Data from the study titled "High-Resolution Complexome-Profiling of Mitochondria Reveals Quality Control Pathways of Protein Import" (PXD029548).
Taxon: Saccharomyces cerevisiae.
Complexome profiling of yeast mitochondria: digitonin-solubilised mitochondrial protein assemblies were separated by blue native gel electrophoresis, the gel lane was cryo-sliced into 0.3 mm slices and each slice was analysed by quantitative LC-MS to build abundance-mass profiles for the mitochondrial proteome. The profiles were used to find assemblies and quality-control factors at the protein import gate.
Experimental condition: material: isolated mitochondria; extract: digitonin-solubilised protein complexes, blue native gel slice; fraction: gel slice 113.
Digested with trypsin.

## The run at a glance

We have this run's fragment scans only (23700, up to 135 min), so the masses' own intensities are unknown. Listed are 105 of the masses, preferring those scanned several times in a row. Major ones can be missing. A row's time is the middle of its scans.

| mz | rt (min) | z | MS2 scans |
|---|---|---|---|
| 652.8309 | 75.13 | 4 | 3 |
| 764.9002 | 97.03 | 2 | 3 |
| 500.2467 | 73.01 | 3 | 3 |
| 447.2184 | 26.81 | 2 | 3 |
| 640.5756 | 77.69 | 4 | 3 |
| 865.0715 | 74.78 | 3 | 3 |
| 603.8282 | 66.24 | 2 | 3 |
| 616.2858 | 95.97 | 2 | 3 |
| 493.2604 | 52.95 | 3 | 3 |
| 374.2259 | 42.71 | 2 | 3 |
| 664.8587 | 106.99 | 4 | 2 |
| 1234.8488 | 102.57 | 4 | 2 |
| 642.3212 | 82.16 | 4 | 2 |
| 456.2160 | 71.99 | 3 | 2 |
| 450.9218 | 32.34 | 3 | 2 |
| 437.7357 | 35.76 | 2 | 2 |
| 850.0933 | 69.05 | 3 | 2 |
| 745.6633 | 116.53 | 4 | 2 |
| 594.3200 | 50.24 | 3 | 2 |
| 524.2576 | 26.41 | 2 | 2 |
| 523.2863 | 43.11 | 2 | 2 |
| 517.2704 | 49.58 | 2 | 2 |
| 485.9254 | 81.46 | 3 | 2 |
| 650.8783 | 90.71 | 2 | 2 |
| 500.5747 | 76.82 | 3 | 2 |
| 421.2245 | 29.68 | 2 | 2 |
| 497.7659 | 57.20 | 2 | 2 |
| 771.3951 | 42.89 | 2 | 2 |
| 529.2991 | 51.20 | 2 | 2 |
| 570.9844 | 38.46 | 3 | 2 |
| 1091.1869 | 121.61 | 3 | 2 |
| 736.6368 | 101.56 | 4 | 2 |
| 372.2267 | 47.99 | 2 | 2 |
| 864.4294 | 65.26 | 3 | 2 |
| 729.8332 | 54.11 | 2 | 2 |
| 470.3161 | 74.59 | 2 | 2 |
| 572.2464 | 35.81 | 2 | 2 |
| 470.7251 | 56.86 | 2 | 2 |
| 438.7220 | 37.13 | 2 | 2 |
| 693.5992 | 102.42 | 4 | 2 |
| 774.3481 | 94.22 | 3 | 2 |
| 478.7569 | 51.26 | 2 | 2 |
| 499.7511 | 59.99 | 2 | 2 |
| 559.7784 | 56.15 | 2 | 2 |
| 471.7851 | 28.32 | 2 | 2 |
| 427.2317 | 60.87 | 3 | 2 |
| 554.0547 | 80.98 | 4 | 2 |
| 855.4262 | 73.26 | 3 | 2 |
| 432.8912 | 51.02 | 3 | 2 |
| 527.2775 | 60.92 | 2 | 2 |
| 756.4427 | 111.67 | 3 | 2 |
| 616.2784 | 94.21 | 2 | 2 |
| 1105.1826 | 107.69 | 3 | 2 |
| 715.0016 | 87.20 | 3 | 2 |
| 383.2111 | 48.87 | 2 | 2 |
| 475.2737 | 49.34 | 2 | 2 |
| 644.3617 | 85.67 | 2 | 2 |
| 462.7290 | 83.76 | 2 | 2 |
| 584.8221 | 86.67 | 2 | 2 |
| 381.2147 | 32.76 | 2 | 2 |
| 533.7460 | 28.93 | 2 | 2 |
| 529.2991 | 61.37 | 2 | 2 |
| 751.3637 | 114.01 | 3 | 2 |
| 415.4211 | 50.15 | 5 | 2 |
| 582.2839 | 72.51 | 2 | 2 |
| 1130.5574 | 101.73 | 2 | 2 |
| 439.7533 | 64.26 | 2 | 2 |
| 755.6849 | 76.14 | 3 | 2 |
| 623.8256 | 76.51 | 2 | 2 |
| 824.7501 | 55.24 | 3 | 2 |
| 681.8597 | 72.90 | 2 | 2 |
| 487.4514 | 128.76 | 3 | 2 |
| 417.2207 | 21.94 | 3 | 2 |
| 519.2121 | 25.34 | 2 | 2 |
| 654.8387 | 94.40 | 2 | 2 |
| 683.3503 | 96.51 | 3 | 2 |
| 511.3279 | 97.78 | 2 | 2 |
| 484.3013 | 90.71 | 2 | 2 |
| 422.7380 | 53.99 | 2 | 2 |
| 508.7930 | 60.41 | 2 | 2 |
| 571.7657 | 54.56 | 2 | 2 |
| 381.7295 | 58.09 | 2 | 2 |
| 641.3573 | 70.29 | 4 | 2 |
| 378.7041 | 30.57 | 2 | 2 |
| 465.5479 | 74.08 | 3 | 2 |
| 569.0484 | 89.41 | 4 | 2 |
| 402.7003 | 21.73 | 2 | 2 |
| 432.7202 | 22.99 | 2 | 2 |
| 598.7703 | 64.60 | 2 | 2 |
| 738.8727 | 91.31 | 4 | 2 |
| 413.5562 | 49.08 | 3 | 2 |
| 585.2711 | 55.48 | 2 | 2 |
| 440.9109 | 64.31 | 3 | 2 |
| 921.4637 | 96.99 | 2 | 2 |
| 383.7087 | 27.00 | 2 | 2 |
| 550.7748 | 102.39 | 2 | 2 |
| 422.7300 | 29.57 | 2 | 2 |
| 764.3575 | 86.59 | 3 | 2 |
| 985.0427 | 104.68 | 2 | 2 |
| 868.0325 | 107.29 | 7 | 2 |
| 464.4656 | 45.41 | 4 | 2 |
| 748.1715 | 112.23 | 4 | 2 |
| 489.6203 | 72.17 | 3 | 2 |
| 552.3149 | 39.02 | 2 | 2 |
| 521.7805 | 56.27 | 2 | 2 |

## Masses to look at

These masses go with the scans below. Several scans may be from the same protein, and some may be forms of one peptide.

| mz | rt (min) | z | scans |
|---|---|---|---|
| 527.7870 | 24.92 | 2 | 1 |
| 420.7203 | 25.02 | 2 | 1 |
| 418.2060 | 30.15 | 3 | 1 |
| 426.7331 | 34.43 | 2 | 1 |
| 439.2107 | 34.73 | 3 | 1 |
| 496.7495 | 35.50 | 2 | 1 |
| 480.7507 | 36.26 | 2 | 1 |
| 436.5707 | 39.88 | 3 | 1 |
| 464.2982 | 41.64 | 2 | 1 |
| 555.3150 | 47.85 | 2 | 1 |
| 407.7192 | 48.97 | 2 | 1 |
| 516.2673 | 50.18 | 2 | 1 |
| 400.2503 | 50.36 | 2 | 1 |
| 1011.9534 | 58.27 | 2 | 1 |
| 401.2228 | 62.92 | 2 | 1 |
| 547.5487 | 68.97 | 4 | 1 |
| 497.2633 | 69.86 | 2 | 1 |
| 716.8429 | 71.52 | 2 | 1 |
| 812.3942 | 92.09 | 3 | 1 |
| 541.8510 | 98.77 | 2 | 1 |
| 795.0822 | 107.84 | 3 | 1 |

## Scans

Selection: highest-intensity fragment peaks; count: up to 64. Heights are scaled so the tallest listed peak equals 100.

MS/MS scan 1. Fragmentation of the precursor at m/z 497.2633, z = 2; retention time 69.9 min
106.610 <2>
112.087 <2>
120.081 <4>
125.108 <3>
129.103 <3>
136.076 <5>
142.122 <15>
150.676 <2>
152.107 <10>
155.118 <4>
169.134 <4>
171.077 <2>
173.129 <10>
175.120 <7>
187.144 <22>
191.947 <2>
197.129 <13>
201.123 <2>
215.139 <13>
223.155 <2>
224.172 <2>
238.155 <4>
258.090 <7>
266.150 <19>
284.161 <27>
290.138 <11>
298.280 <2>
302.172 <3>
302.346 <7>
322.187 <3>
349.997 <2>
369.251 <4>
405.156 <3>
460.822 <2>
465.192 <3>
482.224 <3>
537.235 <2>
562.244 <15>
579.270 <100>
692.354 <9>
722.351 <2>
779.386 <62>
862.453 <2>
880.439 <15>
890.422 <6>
Candidate peptides:
#1 LTSIPC(+57.02)FR (prob. 99%)
Protein: Cytochrome c oxidase assembly protein COX20, mitochondrial (COX20, Q04935)
Labelled peaks:
mz,ion
175.120,y1
322.187,y2
579.270,y4
290.138,y4^2
692.354,y5
779.386,y6
880.439,y7
215.139,b2
302.172,b3
465.192,y3-17
562.244,y4-17
197.129,b2-18
284.161,b3-18
187.144,a2
173.129,int SI-28
201.123,int SI
258.090,int PC(+57.02)
405.156,int PC(+57.02)F
112.087,imm R-17
120.081,imm F

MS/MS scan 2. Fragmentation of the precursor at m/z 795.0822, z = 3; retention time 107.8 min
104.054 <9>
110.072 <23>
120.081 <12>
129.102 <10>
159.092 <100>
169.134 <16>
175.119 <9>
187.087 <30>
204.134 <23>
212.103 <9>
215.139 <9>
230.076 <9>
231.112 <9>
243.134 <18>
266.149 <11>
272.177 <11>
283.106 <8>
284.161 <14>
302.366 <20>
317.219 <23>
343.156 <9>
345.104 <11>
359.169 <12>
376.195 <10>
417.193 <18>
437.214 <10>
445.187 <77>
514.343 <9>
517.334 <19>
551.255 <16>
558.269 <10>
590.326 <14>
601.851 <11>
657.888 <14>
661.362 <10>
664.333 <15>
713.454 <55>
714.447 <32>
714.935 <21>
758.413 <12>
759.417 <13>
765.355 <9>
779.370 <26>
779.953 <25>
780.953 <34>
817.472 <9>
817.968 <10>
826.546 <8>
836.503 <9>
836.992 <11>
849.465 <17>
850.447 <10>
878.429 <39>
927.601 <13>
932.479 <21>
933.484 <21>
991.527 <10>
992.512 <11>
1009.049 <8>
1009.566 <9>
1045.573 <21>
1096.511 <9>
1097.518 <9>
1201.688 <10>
Candidate peptides: no reliable match

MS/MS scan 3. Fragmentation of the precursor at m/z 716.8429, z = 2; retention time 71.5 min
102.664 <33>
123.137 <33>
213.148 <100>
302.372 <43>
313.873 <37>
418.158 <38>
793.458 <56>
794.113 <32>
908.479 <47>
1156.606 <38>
Candidate peptides:
#1 EM(+15.99)FTDTGVYVVR (prob. 90%)
Protein: Altered inheritance rate of mitochondria protein 25 (AIM25, P47140)
Labelled peaks:
mz,ion
793.458,y7
908.479,y8
1156.606,y10

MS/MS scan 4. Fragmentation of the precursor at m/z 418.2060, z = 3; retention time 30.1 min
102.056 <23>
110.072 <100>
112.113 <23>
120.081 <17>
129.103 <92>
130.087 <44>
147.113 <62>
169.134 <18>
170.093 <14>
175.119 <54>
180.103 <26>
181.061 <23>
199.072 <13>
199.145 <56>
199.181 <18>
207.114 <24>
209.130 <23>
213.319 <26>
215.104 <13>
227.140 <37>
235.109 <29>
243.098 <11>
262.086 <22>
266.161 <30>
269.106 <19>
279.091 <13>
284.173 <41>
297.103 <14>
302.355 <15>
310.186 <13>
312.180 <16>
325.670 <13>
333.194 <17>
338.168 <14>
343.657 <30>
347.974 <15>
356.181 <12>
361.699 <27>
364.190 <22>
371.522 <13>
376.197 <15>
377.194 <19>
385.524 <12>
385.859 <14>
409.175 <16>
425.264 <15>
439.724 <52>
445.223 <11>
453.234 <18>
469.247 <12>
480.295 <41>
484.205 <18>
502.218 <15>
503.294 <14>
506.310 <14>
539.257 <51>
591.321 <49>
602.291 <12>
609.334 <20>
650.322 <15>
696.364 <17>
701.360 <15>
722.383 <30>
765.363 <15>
Candidate peptides:
#1 NM(+15.99)LLDM(+15.99)NNKK (prob. 90%)
Protein: Small ribosomal subunit protein uS3m (VAR1, P02381)
Labelled peaks:
mz,ion
147.113,y1
503.294,y4
325.670,y5^2
765.363,y6
439.724,y7^2
262.086,b2
129.103,y1-18
130.087,y1-17
701.360,y6-64

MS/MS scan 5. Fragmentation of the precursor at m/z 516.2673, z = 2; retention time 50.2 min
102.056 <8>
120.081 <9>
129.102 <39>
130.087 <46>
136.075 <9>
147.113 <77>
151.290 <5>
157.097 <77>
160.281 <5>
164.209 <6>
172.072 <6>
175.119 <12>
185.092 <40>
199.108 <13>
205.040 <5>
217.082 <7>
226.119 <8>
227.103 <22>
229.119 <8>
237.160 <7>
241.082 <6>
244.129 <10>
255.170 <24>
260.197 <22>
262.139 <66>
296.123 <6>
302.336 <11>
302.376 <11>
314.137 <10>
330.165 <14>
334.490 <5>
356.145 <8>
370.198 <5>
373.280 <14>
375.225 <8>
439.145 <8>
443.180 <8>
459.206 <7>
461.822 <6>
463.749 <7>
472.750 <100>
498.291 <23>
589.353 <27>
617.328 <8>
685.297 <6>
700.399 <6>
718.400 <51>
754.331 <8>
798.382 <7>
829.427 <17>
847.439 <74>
Candidate peptides:
#1 SPEESELLK (prob. 99%)
Protein: Small ribosomal subunit protein mS26 (PET123, P17558)
Labelled peaks:
mz,ion
147.113,y1
260.197,y2
373.280,y3
589.353,y5
718.400,y6
847.439,y7
472.750,y8^2
185.092,b2
314.137,b3
443.180,b4
129.102,y1-18
130.087,y1-17
829.427,y7-18
463.749,y8-18^2
296.123,b3-18
754.331,b7-18
157.097,a2
199.108,int PE-28
217.082,int ES
227.103,int PE
330.165,int SEL
356.145,int PEE
459.206,int ESEL
102.056,imm E

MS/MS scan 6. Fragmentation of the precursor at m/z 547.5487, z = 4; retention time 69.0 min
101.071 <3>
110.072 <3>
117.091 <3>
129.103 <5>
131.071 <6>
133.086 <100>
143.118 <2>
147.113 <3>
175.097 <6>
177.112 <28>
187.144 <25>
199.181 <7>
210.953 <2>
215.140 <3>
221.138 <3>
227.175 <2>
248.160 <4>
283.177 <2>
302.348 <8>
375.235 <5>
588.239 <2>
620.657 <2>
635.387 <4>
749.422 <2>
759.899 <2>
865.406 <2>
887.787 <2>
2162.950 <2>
Candidate peptides: unassigned

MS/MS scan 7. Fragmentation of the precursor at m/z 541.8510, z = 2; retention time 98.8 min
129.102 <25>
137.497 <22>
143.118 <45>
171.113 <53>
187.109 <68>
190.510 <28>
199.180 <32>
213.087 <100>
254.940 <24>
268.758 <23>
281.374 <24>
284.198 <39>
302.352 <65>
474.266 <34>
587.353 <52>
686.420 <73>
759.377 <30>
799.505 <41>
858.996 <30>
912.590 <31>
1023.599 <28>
Candidate peptides:
#1 AVILVIDALR (prob. 99%)
Protein: GPI ethanolamine phosphate transferase 3 (GPI13, Q07830)
Labelled peaks:
mz,ion
474.266,y4
587.353,y5
686.420,y6
799.505,y7
912.590,y8
171.113,b2
284.198,b3
143.118,a2

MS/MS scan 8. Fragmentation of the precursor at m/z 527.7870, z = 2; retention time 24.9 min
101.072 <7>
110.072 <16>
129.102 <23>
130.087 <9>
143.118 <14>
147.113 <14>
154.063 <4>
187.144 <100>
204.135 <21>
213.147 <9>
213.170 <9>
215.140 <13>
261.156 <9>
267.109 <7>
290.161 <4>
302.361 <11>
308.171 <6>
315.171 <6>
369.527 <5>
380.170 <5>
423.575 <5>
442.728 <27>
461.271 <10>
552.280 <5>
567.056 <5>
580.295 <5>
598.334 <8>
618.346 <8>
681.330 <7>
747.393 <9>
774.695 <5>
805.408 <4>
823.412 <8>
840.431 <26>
Candidate peptides:
#1 TINQHSLNK (prob. 99%)
Protein: Small ribosomal subunit protein uS3m (VAR1, P02381)
Labelled peaks:
mz,ion
147.113,y1
261.156,y2
461.271,y4
598.334,y5
840.431,y7
215.140,b2
681.330,b6
129.102,y1-18
130.087,y1-17
823.412,y7-17
187.144,a2
380.170,int NQH
101.072,imm Q
110.072,imm H

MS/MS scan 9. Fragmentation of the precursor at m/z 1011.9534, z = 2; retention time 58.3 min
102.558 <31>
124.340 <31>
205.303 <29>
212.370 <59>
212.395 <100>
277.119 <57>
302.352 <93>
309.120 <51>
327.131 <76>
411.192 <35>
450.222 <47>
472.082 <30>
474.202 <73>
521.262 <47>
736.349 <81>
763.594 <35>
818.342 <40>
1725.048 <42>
Candidate peptides:
#1 (-17.03)-QSQFEQSNQNLSQASSEK (prob. 90%)
Protein: Cytochrome c oxidase assembly protein COX20, mitochondrial (COX20, Q04935)
Labelled peaks:
mz,ion
450.222,y4
521.262,y5
736.349,y7
327.131,b3
474.202,b4
818.342,b7
309.120,b3-18
277.119,int FE

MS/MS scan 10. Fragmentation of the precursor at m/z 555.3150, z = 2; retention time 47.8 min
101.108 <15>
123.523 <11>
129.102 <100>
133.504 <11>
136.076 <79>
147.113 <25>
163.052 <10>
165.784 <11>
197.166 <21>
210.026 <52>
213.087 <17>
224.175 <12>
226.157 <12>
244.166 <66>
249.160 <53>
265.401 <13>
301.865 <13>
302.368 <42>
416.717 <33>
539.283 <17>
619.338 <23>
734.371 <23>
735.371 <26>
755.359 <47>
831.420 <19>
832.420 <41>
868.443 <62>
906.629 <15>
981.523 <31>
Candidate peptides: no confident match

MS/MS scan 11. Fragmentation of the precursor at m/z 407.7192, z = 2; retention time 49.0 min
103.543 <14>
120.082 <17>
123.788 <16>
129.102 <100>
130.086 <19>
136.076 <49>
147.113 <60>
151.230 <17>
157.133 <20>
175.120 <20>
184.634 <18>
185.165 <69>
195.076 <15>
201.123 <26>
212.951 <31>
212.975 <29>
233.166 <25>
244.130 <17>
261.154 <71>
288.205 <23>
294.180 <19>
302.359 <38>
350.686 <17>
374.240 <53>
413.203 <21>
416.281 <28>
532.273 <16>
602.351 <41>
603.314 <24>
Candidate peptides:
#1 (-17.03)-QTDIINK (prob. 90%)
Protein: Small ribosomal subunit protein mS26 (PET123, P17558)
Labelled peaks:
mz,ion
147.113,y1
261.154,y2
374.240,y3
602.351,y5
129.102,y1-18
130.086,y1-17
244.130,y2-17
195.076,b2-18

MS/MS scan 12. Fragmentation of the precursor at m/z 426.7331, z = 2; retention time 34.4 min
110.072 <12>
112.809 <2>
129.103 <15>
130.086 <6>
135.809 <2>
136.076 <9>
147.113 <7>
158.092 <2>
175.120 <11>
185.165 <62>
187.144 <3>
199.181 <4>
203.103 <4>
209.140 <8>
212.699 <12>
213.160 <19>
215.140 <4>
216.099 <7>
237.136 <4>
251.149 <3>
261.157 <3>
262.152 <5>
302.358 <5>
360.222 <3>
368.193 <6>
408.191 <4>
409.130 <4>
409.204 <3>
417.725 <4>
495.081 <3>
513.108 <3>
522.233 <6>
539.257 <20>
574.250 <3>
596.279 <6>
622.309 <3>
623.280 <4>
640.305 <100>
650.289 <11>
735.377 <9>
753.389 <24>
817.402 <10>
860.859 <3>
Candidate peptides:
#1 VLTNYSR (prob. 99%)
Protein: Cytochrome c oxidase assembly protein COX20, mitochondrial (COX20, Q04935)
Labelled peaks:
mz,ion
175.120,y1
262.152,y2
539.257,y4
640.305,y5
753.389,y6
213.160,b2
158.092,y1-17
408.191,y3-17
522.233,y4-17
623.280,y5-17
735.377,y6-18
368.193,y6-18^2
185.165,a2
417.725,prec-18^2
187.144,int LT-28
215.140,int LT
216.099,int TN
136.076,imm Y

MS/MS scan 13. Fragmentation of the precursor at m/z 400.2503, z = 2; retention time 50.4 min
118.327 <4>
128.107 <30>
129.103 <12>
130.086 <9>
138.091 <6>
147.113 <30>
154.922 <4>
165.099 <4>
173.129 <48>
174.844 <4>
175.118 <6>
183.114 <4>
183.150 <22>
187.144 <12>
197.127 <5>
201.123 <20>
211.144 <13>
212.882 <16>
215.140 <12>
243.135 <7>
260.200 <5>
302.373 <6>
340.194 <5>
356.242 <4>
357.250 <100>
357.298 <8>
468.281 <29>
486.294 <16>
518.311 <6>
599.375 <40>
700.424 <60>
Candidate peptides:
#1 VTIEPIK (prob. 99%)
Protein: Small ribosomal subunit protein uS3m (VAR1, P02381)
Labelled peaks:
mz,ion
147.113,y1
260.200,y2
357.250,y3
486.294,y4
599.375,y5
700.424,y6
201.123,b2
129.103,y1-18
130.086,y1-17
468.281,y4-18
183.114,b2-18
173.129,a2
183.150,int PI-28
187.144,int TI-28
197.127,int TI-18
211.144,int PI
215.140,int TI
243.135,int IE

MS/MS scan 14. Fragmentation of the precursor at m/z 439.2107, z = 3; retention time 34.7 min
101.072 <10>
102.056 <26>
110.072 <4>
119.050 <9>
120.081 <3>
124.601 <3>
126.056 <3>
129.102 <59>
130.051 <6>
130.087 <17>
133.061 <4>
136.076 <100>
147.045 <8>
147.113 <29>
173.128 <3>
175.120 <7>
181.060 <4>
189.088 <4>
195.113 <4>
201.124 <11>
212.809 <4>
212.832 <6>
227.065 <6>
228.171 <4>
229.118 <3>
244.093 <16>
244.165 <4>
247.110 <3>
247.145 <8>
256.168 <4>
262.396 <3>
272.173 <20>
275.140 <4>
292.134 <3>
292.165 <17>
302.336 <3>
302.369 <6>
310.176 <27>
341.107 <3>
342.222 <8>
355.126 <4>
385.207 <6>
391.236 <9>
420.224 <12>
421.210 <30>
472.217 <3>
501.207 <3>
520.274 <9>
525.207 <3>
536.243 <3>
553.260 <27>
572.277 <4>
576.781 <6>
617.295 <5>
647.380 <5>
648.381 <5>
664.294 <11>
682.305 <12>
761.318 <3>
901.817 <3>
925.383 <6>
Candidate peptides:
#1 YKVENEDQYK (prob. 99%)
Protein: Cytochrome c oxidase subunit 6, mitochondrial (COX6, P00427)
Labelled peaks:
mz,ion
147.113,y1
310.176,y2
553.260,y4
682.305,y5
925.383,y7
576.781,y9^2
292.165,b2
391.236,b3
520.274,b4
129.102,y1-18
130.087,y1-17
420.224,y3-18
421.210,y3-17
536.243,y4-17
664.294,y5-18
275.140,b2-17
617.295,b5-17
201.124,int VE-28
228.171,int KV
229.118,int VE
244.093,int EN
101.072,imm Q
102.056,imm E
136.076,imm Y

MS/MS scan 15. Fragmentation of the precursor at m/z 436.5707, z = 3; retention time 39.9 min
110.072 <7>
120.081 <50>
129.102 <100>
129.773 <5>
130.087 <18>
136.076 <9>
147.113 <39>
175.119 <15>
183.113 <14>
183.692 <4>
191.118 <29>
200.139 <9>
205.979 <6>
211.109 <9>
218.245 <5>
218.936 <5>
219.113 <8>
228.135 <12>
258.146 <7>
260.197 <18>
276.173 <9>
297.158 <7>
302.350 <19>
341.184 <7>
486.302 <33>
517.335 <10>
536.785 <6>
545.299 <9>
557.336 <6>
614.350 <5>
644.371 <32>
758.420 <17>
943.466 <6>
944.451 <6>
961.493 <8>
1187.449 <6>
Candidate peptides:
#1 AFKENSNSGIIK (prob. 90%)
Protein: Altered inheritance rate of mitochondria protein 25 (AIM25, P47140)
Labelled peaks:
mz,ion
147.113,y1
260.197,y2
517.335,y5
961.493,y9
545.299,y10^2
219.113,b2
129.102,y1-18
130.087,y1-17
614.350,y6-17
536.785,y10-17^2
191.118,a2
258.146,int SGI
120.081,imm F

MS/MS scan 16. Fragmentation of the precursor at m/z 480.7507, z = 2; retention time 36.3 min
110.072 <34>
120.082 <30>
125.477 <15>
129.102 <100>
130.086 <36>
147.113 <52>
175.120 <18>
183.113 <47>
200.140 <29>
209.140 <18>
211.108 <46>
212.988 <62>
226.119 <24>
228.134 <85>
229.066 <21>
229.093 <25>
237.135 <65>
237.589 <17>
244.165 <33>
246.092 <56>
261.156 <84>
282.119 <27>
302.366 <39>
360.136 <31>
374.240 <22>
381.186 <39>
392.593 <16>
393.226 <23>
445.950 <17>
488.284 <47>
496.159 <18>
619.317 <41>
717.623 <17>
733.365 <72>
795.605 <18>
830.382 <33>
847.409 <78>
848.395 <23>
Candidate peptides:
#1 LNNMNINK (prob. 99%)
Protein: Small ribosomal subunit protein uS3m (VAR1, P02381)
Labelled peaks:
mz,ion
147.113,y1
261.156,y2
374.240,y3
488.284,y4
619.317,y5
733.365,y6
847.409,y7
228.134,b2
129.102,y1-18
130.086,y1-17
830.382,y7-17
211.108,b2-17
200.140,a2
229.093,int NN
246.092,int NM
360.136,int NNM

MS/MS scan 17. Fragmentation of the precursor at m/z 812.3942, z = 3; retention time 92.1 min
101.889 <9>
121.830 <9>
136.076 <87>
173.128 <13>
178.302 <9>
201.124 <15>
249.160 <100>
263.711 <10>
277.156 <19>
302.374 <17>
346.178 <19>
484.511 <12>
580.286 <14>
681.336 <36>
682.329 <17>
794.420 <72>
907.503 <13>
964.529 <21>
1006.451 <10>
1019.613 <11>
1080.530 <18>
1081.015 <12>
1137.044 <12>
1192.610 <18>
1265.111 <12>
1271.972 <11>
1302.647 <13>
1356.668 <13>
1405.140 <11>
Candidate peptides:
#1 YISLNDMDKYNNGILTNYQR (prob. 90%)
Protein: Small ribosomal subunit protein uS3m (VAR1, P02381)
Labelled peaks:
mz,ion
580.286,y4
681.336,y5
794.420,y6
907.503,y7
964.529,y8
1192.610,y10
277.156,b2
346.178,b3-18
249.160,a2
173.128,int IS-28
201.124,int IS
136.076,imm Y

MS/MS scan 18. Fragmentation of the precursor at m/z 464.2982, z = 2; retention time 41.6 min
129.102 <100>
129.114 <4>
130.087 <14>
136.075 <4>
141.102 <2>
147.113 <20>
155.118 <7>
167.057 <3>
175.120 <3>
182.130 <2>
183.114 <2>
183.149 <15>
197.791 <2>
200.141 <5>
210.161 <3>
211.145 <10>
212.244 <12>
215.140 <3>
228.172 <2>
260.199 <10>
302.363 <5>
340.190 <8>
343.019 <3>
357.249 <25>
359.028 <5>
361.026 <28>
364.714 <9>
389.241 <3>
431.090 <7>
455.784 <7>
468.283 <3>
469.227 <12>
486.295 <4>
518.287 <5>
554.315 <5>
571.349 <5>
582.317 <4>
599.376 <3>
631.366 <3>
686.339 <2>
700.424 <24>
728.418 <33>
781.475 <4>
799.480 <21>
Relative to scan 13, the neutral mass is about 128.10 Da heavier. The peaks in common include that scan's y1, y2, y3, y4, y5 and y6.
Candidate peptides:
#1 KVTIEPIK (prob. 99%)
Protein: Small ribosomal subunit protein uS3m (VAR1, P02381)
Labelled peaks:
mz,ion
147.113,y1
260.199,y2
357.249,y3
486.295,y4
599.376,y5
700.424,y6
799.480,y7
228.172,b2
571.349,b5
781.475,b7
129.102,y1-18
130.087,y1-17
468.283,y4-18
210.161,b2-18
211.145,b2-17
554.315,b5-17
455.784,prec-17^2
340.190,int IEP
Further peaks fit a co-eluting peptide: KAPLEELK/2 at m/z 464.28, with b2 200.141, y3 389.241, y4 518.287, y5 631.366, y6 728.418

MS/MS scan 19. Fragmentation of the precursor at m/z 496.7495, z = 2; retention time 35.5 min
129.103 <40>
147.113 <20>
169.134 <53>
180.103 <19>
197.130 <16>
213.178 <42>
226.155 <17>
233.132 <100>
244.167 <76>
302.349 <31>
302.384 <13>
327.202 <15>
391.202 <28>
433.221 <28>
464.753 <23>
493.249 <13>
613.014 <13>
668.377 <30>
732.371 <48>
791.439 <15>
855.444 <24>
Candidate peptides:
#1 M(+15.99)LNNIM(+15.99)PK (prob. 99%)
Protein: Small ribosomal subunit protein uS3m (VAR1, P02381)
Labelled peaks:
mz,ion
147.113,y1
244.167,y2
391.202,y3
732.371,y6
129.103,y1-18
226.155,y2-18
327.202,y3-64
668.377,y6-64
197.130,b2-64
233.132,a2
464.753,prec-64^2

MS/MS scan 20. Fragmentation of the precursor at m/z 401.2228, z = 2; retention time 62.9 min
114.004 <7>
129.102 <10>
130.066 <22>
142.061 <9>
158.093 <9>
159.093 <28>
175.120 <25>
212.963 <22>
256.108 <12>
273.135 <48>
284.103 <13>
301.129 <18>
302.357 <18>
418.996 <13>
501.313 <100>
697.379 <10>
Candidate peptides:
#1 NWVGLGR (prob. 75%)
Protein: Altered inheritance rate of mitochondria protein 25 (AIM25, P47140), if the peptide is right
Labelled peaks:
mz,ion
175.120,y1
501.313,y5
301.129,b2
158.093,y1-17
284.103,b2-17
273.135,a2
159.093,imm W

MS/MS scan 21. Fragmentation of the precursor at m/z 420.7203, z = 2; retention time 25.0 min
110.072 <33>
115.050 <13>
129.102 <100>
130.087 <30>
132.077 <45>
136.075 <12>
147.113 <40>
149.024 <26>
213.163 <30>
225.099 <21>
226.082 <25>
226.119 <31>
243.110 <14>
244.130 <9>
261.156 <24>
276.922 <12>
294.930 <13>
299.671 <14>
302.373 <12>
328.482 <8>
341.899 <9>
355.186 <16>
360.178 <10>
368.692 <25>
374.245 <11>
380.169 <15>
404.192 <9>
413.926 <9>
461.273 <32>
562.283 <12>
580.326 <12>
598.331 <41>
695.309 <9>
Relative to scan 8, the neutral mass is about 214.13 Da lighter. Recurring here: that scan's y1, y2, y4 and y5.
Candidate peptides:
#1 NQHSLNK (prob. 99%)
Protein: Small ribosomal subunit protein uS3m (VAR1, P02381)
Labelled peaks:
mz,ion
147.113,y1
261.156,y2
374.245,y3
461.273,y4
598.331,y5
299.671,y5^2
243.110,b2
380.169,b3
129.102,y1-18
130.087,y1-17
244.130,y2-17
580.326,y5-18
355.186,y6-17^2
225.099,b2-18
226.082,b2-17
562.283,b5-18
110.072,imm H

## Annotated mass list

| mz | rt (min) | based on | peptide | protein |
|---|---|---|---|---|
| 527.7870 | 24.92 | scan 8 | TINQHSLNK | VAR1 |
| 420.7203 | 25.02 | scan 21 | NQHSLNK | VAR1 |
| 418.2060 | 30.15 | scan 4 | NM(+15.99)LLDM(+15.99)NNKK | VAR1 |
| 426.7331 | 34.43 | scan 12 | VLTNYSR | COX20 |
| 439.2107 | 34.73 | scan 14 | YKVENEDQYK | COX6 |
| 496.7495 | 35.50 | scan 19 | M(+15.99)LNNIM(+15.99)PK | VAR1 |
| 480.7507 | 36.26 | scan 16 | LNNMNINK | VAR1 |
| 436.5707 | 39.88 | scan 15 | AFKENSNSGIIK | AIM25 |
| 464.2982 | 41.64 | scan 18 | KVTIEPIK | VAR1 |
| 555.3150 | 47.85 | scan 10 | not assigned | - |
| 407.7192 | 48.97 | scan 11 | (-17.03)-QTDIINK | PET123 |
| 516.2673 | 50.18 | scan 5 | SPEESELLK | PET123 |
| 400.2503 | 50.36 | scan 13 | VTIEPIK | VAR1 |
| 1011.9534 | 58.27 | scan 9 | (-17.03)-QSQFEQSNQNLSQASSEK | COX20 |
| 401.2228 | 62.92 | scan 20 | NWVGLGR (uncertain) | AIM25, if the peptide is right |
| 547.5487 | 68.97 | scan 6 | not assigned | - |
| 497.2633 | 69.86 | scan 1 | LTSIPC(+57.02)FR | COX20 |
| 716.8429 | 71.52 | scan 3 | EM(+15.99)FTDTGVYVVR | AIM25 |
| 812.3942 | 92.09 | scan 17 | YISLNDMDKYNNGILTNYQR | VAR1 |
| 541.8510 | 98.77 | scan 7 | AVILVIDALR | GPI13 |
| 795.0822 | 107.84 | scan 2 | not assigned | - |

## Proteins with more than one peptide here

- Scans 1, 9 and 12: 3 peptides of Cytochrome c oxidase assembly protein COX20, mitochondrial (COX20, Q04935). These scans cover residues 28-34, 82-89 and 182-199 of its 205 residues.
- Scans 3 and 15: 2 peptides of Altered inheritance rate of mitochondria protein 25 (AIM25, P47140). These scans cover residues 55-66 and 256-267 of its 327 residues. Scan 20 may belong here too.
- Scans 4, 8, 13, 16, 17, 18, 19 and 21: 8 peptides of Small ribosomal subunit protein uS3m (VAR1, P02381). These scans cover residues 40-49, 127-134, 140-148, 202-209 and 223-250 of its 398 residues.
- Scans 5 and 11: 2 peptides of Small ribosomal subunit protein mS26 (PET123, P17558). These scans cover residues 29-35 and 169-177 of its 318 residues.